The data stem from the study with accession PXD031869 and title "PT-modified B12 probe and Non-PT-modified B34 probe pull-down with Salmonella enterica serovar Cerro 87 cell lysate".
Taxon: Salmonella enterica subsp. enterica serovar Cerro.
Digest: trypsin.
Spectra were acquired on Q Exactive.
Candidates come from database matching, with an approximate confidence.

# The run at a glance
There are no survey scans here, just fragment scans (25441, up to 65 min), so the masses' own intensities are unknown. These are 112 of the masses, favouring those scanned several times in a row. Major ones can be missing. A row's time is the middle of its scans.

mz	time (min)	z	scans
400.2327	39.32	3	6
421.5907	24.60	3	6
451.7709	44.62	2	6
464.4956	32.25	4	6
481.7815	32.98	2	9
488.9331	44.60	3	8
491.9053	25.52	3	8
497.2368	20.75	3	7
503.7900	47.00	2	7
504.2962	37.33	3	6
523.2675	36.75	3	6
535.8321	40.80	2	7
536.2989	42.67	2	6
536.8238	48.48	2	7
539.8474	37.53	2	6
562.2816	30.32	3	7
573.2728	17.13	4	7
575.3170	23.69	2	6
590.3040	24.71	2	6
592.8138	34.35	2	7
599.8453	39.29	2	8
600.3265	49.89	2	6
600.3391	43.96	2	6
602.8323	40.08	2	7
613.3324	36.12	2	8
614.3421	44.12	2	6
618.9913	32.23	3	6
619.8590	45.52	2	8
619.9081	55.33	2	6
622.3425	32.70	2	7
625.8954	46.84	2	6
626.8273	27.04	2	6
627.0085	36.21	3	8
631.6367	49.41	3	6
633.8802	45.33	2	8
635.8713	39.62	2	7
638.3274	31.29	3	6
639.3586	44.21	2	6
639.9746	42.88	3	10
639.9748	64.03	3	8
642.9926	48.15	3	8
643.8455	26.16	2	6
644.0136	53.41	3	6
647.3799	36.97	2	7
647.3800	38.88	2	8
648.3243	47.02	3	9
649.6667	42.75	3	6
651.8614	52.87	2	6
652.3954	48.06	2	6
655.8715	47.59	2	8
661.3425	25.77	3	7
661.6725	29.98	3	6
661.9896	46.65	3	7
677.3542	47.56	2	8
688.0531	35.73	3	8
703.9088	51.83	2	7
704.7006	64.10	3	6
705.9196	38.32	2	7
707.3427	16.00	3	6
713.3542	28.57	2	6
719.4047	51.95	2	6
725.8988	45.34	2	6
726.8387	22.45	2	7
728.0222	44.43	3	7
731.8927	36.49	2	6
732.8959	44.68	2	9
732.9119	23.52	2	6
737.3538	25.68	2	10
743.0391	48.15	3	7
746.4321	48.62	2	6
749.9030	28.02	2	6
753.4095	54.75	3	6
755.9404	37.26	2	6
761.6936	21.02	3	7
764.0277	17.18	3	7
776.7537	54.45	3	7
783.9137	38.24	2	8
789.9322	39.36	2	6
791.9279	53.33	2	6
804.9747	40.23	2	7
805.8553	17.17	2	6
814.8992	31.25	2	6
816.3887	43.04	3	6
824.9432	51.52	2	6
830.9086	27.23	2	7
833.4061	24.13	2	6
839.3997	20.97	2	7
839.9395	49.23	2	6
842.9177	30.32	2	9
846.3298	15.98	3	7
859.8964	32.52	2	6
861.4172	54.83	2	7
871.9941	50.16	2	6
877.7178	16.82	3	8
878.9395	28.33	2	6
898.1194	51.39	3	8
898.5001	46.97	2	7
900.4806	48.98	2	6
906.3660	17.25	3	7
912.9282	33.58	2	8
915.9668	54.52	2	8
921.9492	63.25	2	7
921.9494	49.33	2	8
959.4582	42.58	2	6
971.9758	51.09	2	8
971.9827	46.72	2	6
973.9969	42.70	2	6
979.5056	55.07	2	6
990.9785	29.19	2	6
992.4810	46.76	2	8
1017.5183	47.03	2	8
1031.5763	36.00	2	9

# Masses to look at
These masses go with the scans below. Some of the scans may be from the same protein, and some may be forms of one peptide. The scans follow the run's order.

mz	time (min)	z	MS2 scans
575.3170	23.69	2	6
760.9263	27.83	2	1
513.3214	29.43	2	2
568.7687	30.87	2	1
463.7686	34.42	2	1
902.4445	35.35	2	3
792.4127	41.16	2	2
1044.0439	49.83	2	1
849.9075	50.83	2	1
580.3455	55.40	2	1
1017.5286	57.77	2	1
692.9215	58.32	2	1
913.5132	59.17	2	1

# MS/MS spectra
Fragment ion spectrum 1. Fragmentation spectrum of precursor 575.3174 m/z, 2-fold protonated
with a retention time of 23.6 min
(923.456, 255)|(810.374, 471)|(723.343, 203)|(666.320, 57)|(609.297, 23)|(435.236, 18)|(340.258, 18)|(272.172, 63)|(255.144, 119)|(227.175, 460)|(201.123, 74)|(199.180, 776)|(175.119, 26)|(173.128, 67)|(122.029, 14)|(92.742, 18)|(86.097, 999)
Fragment annotation: no assignments
Peptide matches: no confident match

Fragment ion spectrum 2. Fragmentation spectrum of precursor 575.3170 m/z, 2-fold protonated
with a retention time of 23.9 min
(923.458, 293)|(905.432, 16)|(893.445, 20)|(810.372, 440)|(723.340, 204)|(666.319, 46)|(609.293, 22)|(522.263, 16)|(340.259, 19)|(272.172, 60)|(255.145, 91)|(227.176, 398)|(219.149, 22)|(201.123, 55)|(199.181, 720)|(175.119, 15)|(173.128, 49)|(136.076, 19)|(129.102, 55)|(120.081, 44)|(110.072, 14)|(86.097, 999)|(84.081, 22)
Fragment annotation: no assignments
Peptide matches: not identified

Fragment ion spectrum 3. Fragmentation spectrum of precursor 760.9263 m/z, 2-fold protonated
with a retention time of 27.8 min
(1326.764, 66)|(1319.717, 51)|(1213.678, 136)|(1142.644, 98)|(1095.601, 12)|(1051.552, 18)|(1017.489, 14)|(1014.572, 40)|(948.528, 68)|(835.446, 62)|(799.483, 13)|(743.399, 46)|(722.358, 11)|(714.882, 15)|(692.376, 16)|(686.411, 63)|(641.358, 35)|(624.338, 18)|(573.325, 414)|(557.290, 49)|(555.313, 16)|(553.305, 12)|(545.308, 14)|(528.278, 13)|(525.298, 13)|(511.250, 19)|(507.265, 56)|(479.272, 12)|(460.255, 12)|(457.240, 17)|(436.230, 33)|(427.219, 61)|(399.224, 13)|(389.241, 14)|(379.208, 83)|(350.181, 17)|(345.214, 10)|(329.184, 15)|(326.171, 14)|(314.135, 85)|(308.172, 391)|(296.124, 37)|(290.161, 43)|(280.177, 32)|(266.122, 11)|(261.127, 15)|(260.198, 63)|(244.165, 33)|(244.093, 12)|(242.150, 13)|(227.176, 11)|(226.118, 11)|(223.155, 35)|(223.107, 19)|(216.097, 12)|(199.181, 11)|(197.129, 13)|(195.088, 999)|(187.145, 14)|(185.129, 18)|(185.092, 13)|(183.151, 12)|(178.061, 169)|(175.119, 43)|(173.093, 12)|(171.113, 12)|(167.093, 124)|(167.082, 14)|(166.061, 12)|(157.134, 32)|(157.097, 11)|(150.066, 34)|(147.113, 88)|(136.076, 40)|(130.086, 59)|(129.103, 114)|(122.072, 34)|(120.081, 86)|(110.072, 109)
Fragment annotation: 147.113 = y(1) +K, 260.198 = y(2) +I, 389.241 = y(3) +E, 573.325 = y(5) +PS, 686.411 = y(6) +L, 1142.644 = y(11), 1213.678 = y(12) +A, 1326.764 = y(13) +I, 195.088 = b(2) +GH, 308.172 = b(3) +I, 379.208 = b(4) +A, 436.230 = b(5) +G, 507.265 = b(6) +A, 722.358 = b(8) +TN, 835.446 = b(9) +L, 948.528 = b(10) +L, 129.103 = y(1)-H2O, 130.086 = y(1)-NH3, 555.313 = y(5)-H2O, 290.161 = b(3)-H2O, 167.093 = a(2), 280.177 = a(3), 479.272 = a(6), 157.097 = PS-CO internal, 157.134 = IA-CO internal, 167.082 = PS-H2O internal, 173.093 = AT internal, 185.092 = PS internal, 185.129 = IA internal, 199.181 = LL-CO internal, 216.097 = TN internal, 227.176 = LL internal, 242.150 = IAG internal, 296.124 = PSE-H2O internal, 314.135 = PSE internal, 329.184 = TNL internal, 427.219 = LPSE internal, 110.072 = immonium H
Peptide matches:
* GHIAGATNLLPSEIK (99%)

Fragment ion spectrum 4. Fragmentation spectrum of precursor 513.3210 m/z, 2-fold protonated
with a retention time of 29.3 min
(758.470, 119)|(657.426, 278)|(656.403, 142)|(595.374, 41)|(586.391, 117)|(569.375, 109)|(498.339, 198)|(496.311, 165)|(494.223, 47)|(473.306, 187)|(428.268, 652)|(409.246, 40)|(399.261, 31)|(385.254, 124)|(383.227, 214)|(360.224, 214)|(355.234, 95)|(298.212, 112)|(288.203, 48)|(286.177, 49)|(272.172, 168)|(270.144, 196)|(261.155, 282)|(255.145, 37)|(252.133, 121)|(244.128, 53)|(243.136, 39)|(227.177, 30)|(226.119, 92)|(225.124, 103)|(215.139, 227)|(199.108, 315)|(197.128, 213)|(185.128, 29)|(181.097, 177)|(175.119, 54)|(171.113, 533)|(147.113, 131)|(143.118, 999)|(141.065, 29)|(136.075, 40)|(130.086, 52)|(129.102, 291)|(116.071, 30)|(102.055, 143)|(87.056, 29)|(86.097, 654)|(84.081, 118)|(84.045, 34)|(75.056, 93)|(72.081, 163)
Fragment annotation: 175.119 = y(1) +R, 272.172 = y(2) +P, 385.254 = y(3) +L, 498.339 = y(4) +I, 569.375 = y(5) +A, 255.145 = y(2)-NH3, 84.045 = immonium E-H2O, 86.097 = immonium L/I, 102.055 = immonium E
Peptide matches:
* TEIIAILPR (75%)
* TIEIAILPR (5%)
The order of two neighbouring residues is in doubt.

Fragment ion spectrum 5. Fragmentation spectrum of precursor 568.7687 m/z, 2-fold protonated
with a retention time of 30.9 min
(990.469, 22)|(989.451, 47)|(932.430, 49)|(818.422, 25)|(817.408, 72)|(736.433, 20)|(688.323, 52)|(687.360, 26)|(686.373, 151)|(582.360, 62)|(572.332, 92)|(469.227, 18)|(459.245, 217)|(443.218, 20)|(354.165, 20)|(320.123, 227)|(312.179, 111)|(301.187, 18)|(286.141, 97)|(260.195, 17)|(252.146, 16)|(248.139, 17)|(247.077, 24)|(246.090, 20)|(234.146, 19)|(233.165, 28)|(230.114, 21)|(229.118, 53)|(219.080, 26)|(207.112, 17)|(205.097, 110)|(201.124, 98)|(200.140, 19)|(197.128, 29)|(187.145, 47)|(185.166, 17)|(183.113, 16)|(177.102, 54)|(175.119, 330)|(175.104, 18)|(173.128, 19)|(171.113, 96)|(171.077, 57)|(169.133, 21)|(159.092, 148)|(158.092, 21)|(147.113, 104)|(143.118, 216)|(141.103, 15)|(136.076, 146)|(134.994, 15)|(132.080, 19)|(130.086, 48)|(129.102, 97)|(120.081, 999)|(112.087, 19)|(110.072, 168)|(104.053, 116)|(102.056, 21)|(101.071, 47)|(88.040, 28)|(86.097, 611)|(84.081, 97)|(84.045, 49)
Fragment annotation: 175.119 = y(1) +R, 312.179 = y(2) +H, 459.245 = y(3) +F, 572.332 = y(4) +I, 686.373 = y(5) +N, 817.408 = y(6) +M, 932.430 = y(7) +D, 989.451 = y(8) +G, 205.097 = b(2) +FG, 320.123 = b(3) +D, 158.092 = y(1)-NH3, 177.102 = a(2), 246.090 = MN internal, 86.097 = immonium L/I, 88.040 = immonium D, 104.053 = immonium M, 110.072 = immonium H, 112.087 = immonium R-NH3, 120.081 = immonium F
Peptide matches:
* FGDMNIFHR (99%)

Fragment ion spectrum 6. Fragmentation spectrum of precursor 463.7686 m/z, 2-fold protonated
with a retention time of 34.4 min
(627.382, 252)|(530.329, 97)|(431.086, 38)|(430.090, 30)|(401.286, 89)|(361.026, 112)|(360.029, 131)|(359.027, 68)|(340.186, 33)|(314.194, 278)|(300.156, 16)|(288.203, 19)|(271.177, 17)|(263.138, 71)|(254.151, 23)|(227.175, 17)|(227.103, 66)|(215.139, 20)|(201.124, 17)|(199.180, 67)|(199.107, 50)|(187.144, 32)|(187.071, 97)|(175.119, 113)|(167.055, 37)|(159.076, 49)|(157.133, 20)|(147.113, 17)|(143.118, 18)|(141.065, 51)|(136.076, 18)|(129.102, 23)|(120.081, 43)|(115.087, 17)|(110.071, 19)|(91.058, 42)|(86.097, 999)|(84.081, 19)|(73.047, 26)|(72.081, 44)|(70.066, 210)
Fragment annotation: 175.119 = y(1) +R, 288.203 = y(2) +L, 401.286 = y(3) +L, 530.329 = y(4) +E, 627.382 = y(5) +P, 314.194 = y(5)++, 187.071 = b(2) +AD, 300.156 = b(3) +L, 271.177 = y(2)-NH3, 159.076 = a(2), 199.107 = PE-CO internal, 199.180 = LL-CO internal, 227.103 = PE internal, 227.175 = LL internal, 340.186 = LPE internal, 70.066 = immonium P, 86.097 = immonium L/I
Peptide matches:
* ADLPELLR (99%)

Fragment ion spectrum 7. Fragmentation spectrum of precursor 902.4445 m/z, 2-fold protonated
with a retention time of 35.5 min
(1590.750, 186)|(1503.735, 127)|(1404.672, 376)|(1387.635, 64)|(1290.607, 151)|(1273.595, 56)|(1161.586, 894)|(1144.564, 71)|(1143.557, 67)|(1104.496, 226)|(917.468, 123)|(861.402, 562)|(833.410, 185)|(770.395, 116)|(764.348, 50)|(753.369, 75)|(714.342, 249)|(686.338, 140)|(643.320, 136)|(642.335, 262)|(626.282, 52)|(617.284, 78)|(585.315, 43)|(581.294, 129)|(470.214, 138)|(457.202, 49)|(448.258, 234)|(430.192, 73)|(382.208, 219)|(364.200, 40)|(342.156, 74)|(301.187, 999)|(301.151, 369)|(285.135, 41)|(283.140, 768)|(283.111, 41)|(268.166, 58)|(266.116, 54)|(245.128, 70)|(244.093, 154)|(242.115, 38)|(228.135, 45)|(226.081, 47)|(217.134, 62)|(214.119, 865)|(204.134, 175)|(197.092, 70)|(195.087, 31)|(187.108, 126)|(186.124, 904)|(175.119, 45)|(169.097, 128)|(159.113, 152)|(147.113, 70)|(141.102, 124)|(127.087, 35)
Fragment annotation: no assignments
Peptide matches: no peptide assigned

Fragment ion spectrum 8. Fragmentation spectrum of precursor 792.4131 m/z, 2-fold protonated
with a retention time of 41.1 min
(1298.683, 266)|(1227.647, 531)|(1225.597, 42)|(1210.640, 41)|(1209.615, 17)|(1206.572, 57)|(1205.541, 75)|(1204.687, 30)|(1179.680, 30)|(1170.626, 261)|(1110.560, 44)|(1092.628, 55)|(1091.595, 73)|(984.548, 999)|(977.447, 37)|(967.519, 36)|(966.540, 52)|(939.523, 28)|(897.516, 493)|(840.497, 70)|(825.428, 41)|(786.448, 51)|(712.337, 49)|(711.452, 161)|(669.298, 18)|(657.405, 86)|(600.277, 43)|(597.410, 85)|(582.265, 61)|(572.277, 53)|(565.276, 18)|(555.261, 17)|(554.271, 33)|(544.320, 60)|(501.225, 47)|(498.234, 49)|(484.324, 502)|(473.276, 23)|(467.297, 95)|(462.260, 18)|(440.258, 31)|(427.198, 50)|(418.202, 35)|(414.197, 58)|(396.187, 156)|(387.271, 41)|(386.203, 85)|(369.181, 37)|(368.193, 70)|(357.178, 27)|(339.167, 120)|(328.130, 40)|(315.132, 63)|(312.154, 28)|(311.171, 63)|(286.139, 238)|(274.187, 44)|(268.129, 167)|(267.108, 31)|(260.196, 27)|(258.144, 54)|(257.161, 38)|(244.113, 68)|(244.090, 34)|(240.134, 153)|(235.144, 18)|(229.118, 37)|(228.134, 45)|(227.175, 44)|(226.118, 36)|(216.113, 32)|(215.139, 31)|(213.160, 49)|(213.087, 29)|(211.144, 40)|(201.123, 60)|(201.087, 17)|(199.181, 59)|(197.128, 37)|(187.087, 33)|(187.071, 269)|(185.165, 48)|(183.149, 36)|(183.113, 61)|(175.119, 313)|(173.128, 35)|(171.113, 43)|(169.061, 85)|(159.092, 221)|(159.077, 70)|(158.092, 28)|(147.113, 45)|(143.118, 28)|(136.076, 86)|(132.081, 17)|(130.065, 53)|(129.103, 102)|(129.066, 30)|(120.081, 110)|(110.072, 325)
Fragment annotation: 175.119 = y(1) +R, 274.187 = y(2) +V, 387.271 = y(3) +L, 484.324 = y(4) +P, 597.410 = y(5) +L, 711.452 = y(6) +N, 840.497 = y(7) +E, 897.516 = y(8) +G, 984.548 = y(9) +S, 1170.626 = y(10) +W, 1227.647 = y(11) +G, 1298.683 = y(12) +A, 187.071 = b(2) +EG, 286.139 = b(3) +V, 357.178 = b(4) +A, 414.197 = b(5) +G, 600.277 = b(6) +W, 158.092 = y(1)-NH3, 257.161 = y(2)-NH3, 467.297 = y(4)-NH3, 440.258 = y(8)-H2O++, 966.540 = y(9)-H2O, 967.519 = y(9)-NH3, 169.061 = b(2)-H2O, 268.129 = b(3)-H2O, 339.167 = b(4)-H2O, 396.187 = b(5)-H2O, 582.265 = b(6)-H2O, 669.298 = b(7)-H2O, 159.077 = a(2), 258.144 = a(3), 386.203 = a(5), 129.066 = AG internal, 143.118 = VA-CO internal, 171.113 = VA internal, 183.149 = LP-CO internal, 185.165 = LV-CO internal, 211.144 = LP internal, 213.160 = LV internal, 228.134 = NL internal, 159.092 = immonium W
Peptide matches:
* EGVAGWSGENLPLVR (99%)

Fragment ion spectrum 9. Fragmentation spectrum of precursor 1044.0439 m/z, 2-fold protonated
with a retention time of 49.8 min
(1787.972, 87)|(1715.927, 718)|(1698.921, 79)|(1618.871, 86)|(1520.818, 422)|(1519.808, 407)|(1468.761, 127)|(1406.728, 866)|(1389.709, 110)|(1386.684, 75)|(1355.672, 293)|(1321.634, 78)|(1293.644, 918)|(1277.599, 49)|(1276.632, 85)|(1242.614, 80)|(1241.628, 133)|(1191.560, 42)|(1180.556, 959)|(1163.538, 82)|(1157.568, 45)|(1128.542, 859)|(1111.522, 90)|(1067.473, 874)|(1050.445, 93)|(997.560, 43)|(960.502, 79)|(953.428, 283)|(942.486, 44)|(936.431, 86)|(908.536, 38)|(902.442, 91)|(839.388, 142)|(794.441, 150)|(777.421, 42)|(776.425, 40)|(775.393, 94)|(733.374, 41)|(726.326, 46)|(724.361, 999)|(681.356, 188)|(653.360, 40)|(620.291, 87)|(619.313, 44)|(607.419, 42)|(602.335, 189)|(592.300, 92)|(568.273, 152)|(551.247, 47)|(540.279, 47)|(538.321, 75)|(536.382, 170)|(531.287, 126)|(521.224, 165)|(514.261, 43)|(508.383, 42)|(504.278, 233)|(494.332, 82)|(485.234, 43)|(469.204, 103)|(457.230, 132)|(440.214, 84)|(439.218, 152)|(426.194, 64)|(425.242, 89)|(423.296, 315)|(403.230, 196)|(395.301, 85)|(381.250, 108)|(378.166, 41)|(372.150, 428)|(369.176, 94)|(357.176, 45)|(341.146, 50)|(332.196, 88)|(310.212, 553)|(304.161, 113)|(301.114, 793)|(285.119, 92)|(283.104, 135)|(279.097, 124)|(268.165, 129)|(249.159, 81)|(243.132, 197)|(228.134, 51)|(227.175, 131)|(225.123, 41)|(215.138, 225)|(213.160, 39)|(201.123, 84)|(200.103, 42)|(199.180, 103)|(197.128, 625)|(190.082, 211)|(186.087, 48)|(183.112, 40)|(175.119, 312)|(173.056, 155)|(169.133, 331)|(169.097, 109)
Fragment annotation: 175.119 = y(1) +R, 304.161 = y(2) +E, 403.230 = y(3) +V, 504.278 = y(4) +T, 724.361 = y(6) +GY, 839.388 = y(7) +D, 953.428 = y(8) +N, 1067.473 = y(9) +N, 1180.556 = y(10) +L, 1293.644 = y(11) +L, 1406.728 = y(12) +L, 1519.808 = y(13) +I, 1618.871 = y(14) +V, 1715.927 = y(15) +P, 173.056 = b(2) +DG, 301.114 = b(3) +Q, 372.150 = b(4) +A, 469.204 = b(5) +P, 568.273 = b(6) +V, 681.356 = b(7) +I, 794.441 = b(8) +L, 1050.445 = y(9)-NH3, 1163.538 = y(10)-NH3, 1389.709 = y(12)-NH3, 283.104 = b(3)-H2O, 551.247 = b(6)-NH3, 776.425 = b(8)-H2O, 777.421 = b(8)-NH3, 540.279 = a(6), 653.360 = a(7), 169.097 = AP internal, 169.133 = PV-CO internal, 183.112 = TV-H2O internal, 186.087 = GQ internal, 197.128 = PV internal, 199.180 = IL-CO internal, 200.103 = QA internal, 201.123 = TV internal, 213.160 = VI internal, 227.175 = IL internal, 228.134 = LN internal, 268.165 = APV internal, 310.212 = PVI internal, 381.250 = APVI internal, 423.296 = PVIL internal, 536.382 = PVILL internal, 1520.818 = y(13) 13C
Peptide matches:
* DGQAPVILLLNNDGYTVER (99%)

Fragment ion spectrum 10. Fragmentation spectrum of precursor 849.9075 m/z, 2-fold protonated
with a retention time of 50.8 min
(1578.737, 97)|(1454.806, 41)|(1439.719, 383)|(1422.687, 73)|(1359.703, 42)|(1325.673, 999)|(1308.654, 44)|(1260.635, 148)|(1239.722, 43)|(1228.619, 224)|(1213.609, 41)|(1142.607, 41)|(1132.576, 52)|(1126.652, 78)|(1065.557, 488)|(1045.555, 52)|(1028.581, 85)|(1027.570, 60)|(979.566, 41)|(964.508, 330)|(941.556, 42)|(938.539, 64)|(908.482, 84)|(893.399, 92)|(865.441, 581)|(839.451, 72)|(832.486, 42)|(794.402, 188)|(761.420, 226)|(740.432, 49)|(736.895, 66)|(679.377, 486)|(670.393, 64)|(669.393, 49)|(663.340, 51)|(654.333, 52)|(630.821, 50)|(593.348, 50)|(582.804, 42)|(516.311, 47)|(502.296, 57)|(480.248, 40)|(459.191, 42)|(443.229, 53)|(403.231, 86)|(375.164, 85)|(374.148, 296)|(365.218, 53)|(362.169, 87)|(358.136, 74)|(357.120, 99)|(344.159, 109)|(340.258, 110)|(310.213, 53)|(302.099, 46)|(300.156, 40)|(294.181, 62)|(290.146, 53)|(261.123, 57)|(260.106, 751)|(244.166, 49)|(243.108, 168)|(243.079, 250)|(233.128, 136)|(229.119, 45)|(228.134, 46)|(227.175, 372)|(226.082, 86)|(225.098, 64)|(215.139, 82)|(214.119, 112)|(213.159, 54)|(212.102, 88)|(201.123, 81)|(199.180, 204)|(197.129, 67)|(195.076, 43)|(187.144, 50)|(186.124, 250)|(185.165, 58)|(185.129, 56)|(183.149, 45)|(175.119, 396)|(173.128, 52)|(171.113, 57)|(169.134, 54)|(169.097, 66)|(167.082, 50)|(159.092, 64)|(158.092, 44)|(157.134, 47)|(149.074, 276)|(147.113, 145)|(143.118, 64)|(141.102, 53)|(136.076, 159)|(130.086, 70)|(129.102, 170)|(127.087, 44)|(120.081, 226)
Fragment annotation: 175.119 = y(1) +R, 290.146 = y(2) +D, 403.231 = y(3) +L, 516.311 = y(4) +L, 679.377 = y(5) +Y, 794.402 = y(6) +D, 865.441 = y(7) +A, 964.508 = y(8) +V, 1065.557 = y(9) +T, 1228.619 = y(10) +Y, 1325.673 = y(11) +P, 663.340 = y(11)++, 1439.719 = y(12) +N, 260.106 = b(2) +MQ, 374.148 = b(3) +N, 158.092 = y(1)-NH3, 1308.654 = y(11)-NH3, 654.333 = y(11)-H2O++, 1422.687 = y(12)-NH3, 243.079 = b(2)-NH3, 357.120 = b(3)-NH3, 143.118 = VA-CO internal, 171.113 = VA internal, 173.128 = TV-CO internal, 199.180 = LL-CO internal, 201.123 = TV internal, 212.102 = NP internal, 227.175 = LL internal, 229.119 = LD internal, 233.128 = PY-CO internal, 243.108 = QN internal, 261.123 = PY internal, 344.159 = PYT-H2O internal, 362.169 = PYT internal, 375.164 = NPY internal, 136.076 = immonium Y
Peptide matches:
* MQNPYTVADYLLDR (99%)
Probable second peptide in the scan: NVFSNEDGTMSQLFLNHIGGLQK (3+), giving 147.113 = y(1), 214.119 = b(2), 502.296 = y(5), 979.566 = y(9), 1239.722 = y(11), 1454.806 = y(13)

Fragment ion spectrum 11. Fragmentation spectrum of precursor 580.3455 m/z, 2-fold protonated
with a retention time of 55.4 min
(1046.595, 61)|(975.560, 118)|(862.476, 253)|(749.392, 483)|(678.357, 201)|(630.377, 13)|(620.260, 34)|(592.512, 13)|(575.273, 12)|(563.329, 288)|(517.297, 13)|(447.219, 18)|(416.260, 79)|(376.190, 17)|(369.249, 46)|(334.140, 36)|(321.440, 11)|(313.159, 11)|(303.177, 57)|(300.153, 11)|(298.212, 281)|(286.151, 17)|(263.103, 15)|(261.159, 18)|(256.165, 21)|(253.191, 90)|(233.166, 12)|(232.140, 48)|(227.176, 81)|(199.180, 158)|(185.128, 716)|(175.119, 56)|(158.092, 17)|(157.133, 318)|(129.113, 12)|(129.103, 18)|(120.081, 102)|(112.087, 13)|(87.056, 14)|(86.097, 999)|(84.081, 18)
Fragment annotation: 175.119 = y(1) +R, 232.140 = y(2) +G, 303.177 = y(3) +A, 416.260 = y(4) +L, 563.329 = y(5) +F, 678.357 = y(6) +D, 749.392 = y(7) +A, 862.476 = y(8) +L, 975.560 = y(9) +L, 1046.595 = y(10) +A, 185.128 = b(2) +IA, 298.212 = b(3) +L, 158.092 = y(1)-NH3, 286.151 = y(3)-NH3, 157.133 = a(2), 199.180 = LL-CO internal, 227.176 = LL internal, 233.166 = FL-CO internal, 261.159 = FL internal, 263.103 = DF internal, 300.153 = LAD internal, 334.140 = ADF internal, 369.249 = ALLA internal, 447.219 = LADF internal, 86.097 = immonium L/I, 112.087 = immonium R-NH3, 120.081 = immonium F, 129.113 = immonium R
Peptide matches:
* IALLADFLAGR (99%)

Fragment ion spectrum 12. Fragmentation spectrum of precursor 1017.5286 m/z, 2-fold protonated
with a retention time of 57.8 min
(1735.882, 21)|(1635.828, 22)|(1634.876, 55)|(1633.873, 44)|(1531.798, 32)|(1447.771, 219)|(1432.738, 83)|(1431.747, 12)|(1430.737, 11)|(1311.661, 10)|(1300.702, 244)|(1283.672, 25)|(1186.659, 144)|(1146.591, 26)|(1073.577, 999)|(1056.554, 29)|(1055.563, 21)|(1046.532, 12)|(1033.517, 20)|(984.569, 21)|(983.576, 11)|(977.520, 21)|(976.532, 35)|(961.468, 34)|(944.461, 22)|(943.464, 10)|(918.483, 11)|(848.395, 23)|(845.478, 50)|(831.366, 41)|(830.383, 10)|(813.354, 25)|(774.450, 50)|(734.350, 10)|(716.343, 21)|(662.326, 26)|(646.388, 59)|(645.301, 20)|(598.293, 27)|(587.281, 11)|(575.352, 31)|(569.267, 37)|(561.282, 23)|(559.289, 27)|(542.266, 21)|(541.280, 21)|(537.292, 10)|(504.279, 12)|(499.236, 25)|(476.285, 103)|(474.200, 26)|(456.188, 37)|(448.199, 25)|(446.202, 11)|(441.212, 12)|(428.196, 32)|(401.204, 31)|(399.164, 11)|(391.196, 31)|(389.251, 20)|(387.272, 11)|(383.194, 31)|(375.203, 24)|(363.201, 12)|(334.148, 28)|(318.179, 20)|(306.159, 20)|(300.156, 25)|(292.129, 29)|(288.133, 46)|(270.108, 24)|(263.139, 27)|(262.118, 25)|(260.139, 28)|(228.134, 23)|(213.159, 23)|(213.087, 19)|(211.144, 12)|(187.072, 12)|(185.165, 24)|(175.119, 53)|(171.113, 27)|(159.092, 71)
Fragment annotation: 175.119 = y(1) +R, 389.251 = y(3) +TL, 476.285 = y(4) +S, 575.352 = y(5) +V, 646.388 = y(6) +A, 774.450 = y(7) +Q, 845.478 = y(8) +A, 976.532 = y(9) +M, 1073.577 = y(10) +P, 537.292 = y(10)++, 1186.659 = y(11) +L, 1300.702 = y(12) +N, 1447.771 = y(13) +F, 171.113 = b(2) +IG, 300.156 = b(3) +E, 401.204 = b(4) +T, 587.281 = b(5) +W, 734.350 = b(6) +F, 848.395 = b(7) +N, 961.468 = b(8) +L, 1055.563 = y(10)-H2O, 1056.554 = y(10)-NH3, 1283.672 = y(12)-NH3, 1430.737 = y(13)-NH3, 383.194 = b(4)-H2O, 569.267 = b(5)-H2O, 716.343 = b(6)-H2O, 830.383 = b(7)-H2O, 831.366 = b(7)-NH3, 943.464 = b(8)-H2O, 944.461 = b(8)-NH3, 559.289 = a(5), 187.072 = GE internal, 211.144 = LP internal, 228.134 = NL internal, 260.139 = TW-CO internal, 262.118 = FN internal, 288.133 = TW internal, 375.203 = FNL internal, 428.196 = PMAQ internal, 448.199 = WFN internal, 474.200 = GETW internal, 499.236 = PMAQA internal, 561.282 = WFNL internal, 159.092 = immonium W, 1431.747 = y(13)-NH3 13C
Peptide matches:
* IGETWFNLPMAQAVSTLR (99%)

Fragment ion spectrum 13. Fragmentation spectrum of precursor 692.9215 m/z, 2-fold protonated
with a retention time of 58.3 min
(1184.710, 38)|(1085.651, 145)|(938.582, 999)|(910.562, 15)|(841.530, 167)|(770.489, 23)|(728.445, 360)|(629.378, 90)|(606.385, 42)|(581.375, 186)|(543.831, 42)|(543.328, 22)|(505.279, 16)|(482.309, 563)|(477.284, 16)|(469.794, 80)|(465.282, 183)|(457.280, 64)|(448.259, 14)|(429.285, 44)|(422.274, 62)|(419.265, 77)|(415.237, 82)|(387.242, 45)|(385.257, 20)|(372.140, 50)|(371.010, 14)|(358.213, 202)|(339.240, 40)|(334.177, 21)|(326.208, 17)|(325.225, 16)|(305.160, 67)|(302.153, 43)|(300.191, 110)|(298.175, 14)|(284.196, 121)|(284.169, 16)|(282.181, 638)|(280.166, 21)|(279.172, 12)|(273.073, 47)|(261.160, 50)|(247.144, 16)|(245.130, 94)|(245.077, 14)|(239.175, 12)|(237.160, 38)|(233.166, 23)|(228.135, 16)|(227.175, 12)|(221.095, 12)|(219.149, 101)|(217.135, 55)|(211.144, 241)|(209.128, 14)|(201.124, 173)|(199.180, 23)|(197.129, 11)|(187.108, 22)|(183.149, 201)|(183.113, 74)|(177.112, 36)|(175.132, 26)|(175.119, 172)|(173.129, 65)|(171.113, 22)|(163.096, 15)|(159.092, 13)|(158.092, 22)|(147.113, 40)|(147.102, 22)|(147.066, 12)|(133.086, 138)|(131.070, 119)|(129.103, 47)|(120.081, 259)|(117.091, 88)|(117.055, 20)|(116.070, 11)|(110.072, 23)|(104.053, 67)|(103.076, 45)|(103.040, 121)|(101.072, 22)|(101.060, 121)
Fragment annotation: 175.119 = y(1) +R, 385.257 = y(3) +PL, 482.309 = y(4) +P, 581.375 = y(5) +V, 728.445 = y(6) +F, 841.530 = y(7) +L, 938.582 = y(8) +P, 469.794 = y(8)++, 1085.651 = y(9) +F, 543.328 = y(9)++, 1184.710 = y(10) +V, 201.124 = b(2) +LS, 300.191 = b(3) +V, 158.092 = y(1)-NH3, 465.282 = y(4)-NH3, 183.113 = b(2)-H2O, 282.181 = b(3)-H2O, 173.129 = a(2), 183.149 = PL-CO internal, 187.108 = SV internal, 197.129 = VP internal, 211.144 = PL internal, 217.135 = FP-CO internal, 219.149 = VF-CO internal, 233.166 = LF-CO internal, 245.130 = FP internal, 247.144 = VF internal, 261.160 = LF internal, 334.177 = SVF internal, 358.213 = FPL internal, 457.280 = VFPL internal, 505.279 = FPLF internal, 120.081 = immonium F
Peptide matches:
* LSVFPLFVPPLR (99%)

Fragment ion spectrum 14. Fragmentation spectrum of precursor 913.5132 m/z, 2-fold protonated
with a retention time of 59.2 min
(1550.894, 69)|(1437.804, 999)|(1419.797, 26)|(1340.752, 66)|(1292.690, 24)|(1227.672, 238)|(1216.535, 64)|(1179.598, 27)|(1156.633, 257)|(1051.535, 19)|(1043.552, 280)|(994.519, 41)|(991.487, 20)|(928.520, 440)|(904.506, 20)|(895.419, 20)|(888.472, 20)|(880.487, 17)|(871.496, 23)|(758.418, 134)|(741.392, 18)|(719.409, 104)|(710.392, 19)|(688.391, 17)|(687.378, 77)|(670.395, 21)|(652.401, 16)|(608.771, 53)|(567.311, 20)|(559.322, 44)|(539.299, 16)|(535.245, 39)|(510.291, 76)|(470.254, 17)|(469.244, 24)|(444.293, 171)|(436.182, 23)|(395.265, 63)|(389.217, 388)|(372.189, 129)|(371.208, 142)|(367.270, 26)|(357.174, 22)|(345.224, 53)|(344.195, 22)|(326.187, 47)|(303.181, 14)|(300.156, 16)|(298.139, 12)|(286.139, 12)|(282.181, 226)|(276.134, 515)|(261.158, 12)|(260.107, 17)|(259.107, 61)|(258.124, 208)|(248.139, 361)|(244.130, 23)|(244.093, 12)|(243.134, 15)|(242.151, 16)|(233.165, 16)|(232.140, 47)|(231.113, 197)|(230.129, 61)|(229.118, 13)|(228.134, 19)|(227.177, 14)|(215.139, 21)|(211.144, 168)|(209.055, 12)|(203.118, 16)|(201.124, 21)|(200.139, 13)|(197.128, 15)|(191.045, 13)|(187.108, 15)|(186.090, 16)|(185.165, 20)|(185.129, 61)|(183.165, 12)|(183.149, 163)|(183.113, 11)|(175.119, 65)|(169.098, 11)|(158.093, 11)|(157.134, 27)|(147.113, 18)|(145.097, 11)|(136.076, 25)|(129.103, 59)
Fragment annotation: 175.119 = y(1) +R, 232.140 = y(2) +G, 345.224 = y(3) +L, 444.293 = y(4) +V, 559.322 = y(5) +D, 687.378 = y(6) +Q, 758.418 = y(7) +A, 871.496 = y(8) +L, 928.520 = y(9) +G, 1043.552 = y(10) +D, 1156.633 = y(11) +I, 1227.672 = y(12) +A, 1340.752 = y(13) +L, 1437.804 = y(14) +P, 719.409 = y(14)++, 1550.894 = y(15) +I, 276.134 = b(2) +QF, 389.217 = b(3) +I, 670.395 = b(6) +PLA, 158.093 = y(1)-NH3, 741.392 = y(7)-NH3, 1419.797 = y(14)-H2O, 258.124 = b(2)-H2O, 259.107 = b(2)-NH3, 371.208 = b(3)-H2O, 372.189 = b(3)-NH3, 469.244 = b(4)-NH3, 880.487 = b(8)-H2O, 248.139 = a(2), 904.506 = precursor-H2O++, 157.134 = LA-CO internal, 183.149 = IP-CO internal, 185.129 = LA internal, 201.124 = ID-CO internal, 211.144 = IP internal, 229.118 = ID internal, 233.165 = FI-CO internal, 242.151 = GLA internal, 244.093 = QD internal, 261.158 = FI internal, 282.181 = PLA internal, 286.139 = IDG internal, 300.156 = AID internal, 357.174 = AIDG internal, 395.265 = IPLA internal, 510.291 = PLAID internal, 567.311 = PLAIDG internal
Peptide matches:
* QFIPLAIDGLAQDVLGR (99%)

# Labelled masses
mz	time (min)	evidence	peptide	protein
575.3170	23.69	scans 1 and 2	not assigned	-
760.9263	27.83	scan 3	GHIAGATNLLPSEIK	Uncharacterized protein YibN (A0A2T9Q9C8)
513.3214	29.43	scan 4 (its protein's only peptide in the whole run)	TEIIAILPR (uncertain)	Thiol:disulfide interchange protein (A0A3Y4YLT9), if the peptide is right (rests on one peptide)
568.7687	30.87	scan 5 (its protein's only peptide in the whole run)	FGDMNIFHR	zipA (rests on one peptide)
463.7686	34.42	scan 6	ADLPELLR	Alpha-keto acid decarboxylase family protein (A0A2T9QCH0)
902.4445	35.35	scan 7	not assigned	-
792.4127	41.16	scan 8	EGVAGWSGENLPLVR	Uncharacterized protein YibN (A0A2T9Q9C8)
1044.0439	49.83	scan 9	DGQAPVILLLNNDGYTVER	Alpha-keto acid decarboxylase family protein (A0A2T9QCH0)
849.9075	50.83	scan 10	MQNPYTVADYLLDR	Alpha-keto acid decarboxylase family protein (A0A2T9QCH0)
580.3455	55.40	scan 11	IALLADFLAGR	Alpha-keto acid decarboxylase family protein (A0A2T9QCH0)
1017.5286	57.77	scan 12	IGETWFNLPMAQAVSTLR	Alpha-keto acid decarboxylase family protein (A0A2T9QCH0)
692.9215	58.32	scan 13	LSVFPLFVPPLR	norR
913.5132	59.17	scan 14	QFIPLAIDGLAQDVLGR	norR

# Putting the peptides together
- Scans 3 and 8: 2 peptides of Uncharacterized protein YibN (A6E75_02500, A0A2T9Q9C8). These scans cover residues 68-82 and 127-141 of its 143 residues.
- Scans 6, 9, 10, 11 and 12: 5 peptides of Alpha-keto acid decarboxylase family protein (A6E75_04540, A0A2T9QCH0). These scans cover residues 1-14, 212-222, 314-331, 449-467 and 531-538 of its 550 residues.
- Scans 13 and 14: 2 peptides of Anaerobic nitric oxide reductase transcription regulator NorR (norR, Q8ZMJ8). These scans cover residues 50-66 and 348-359 of its 506 residues.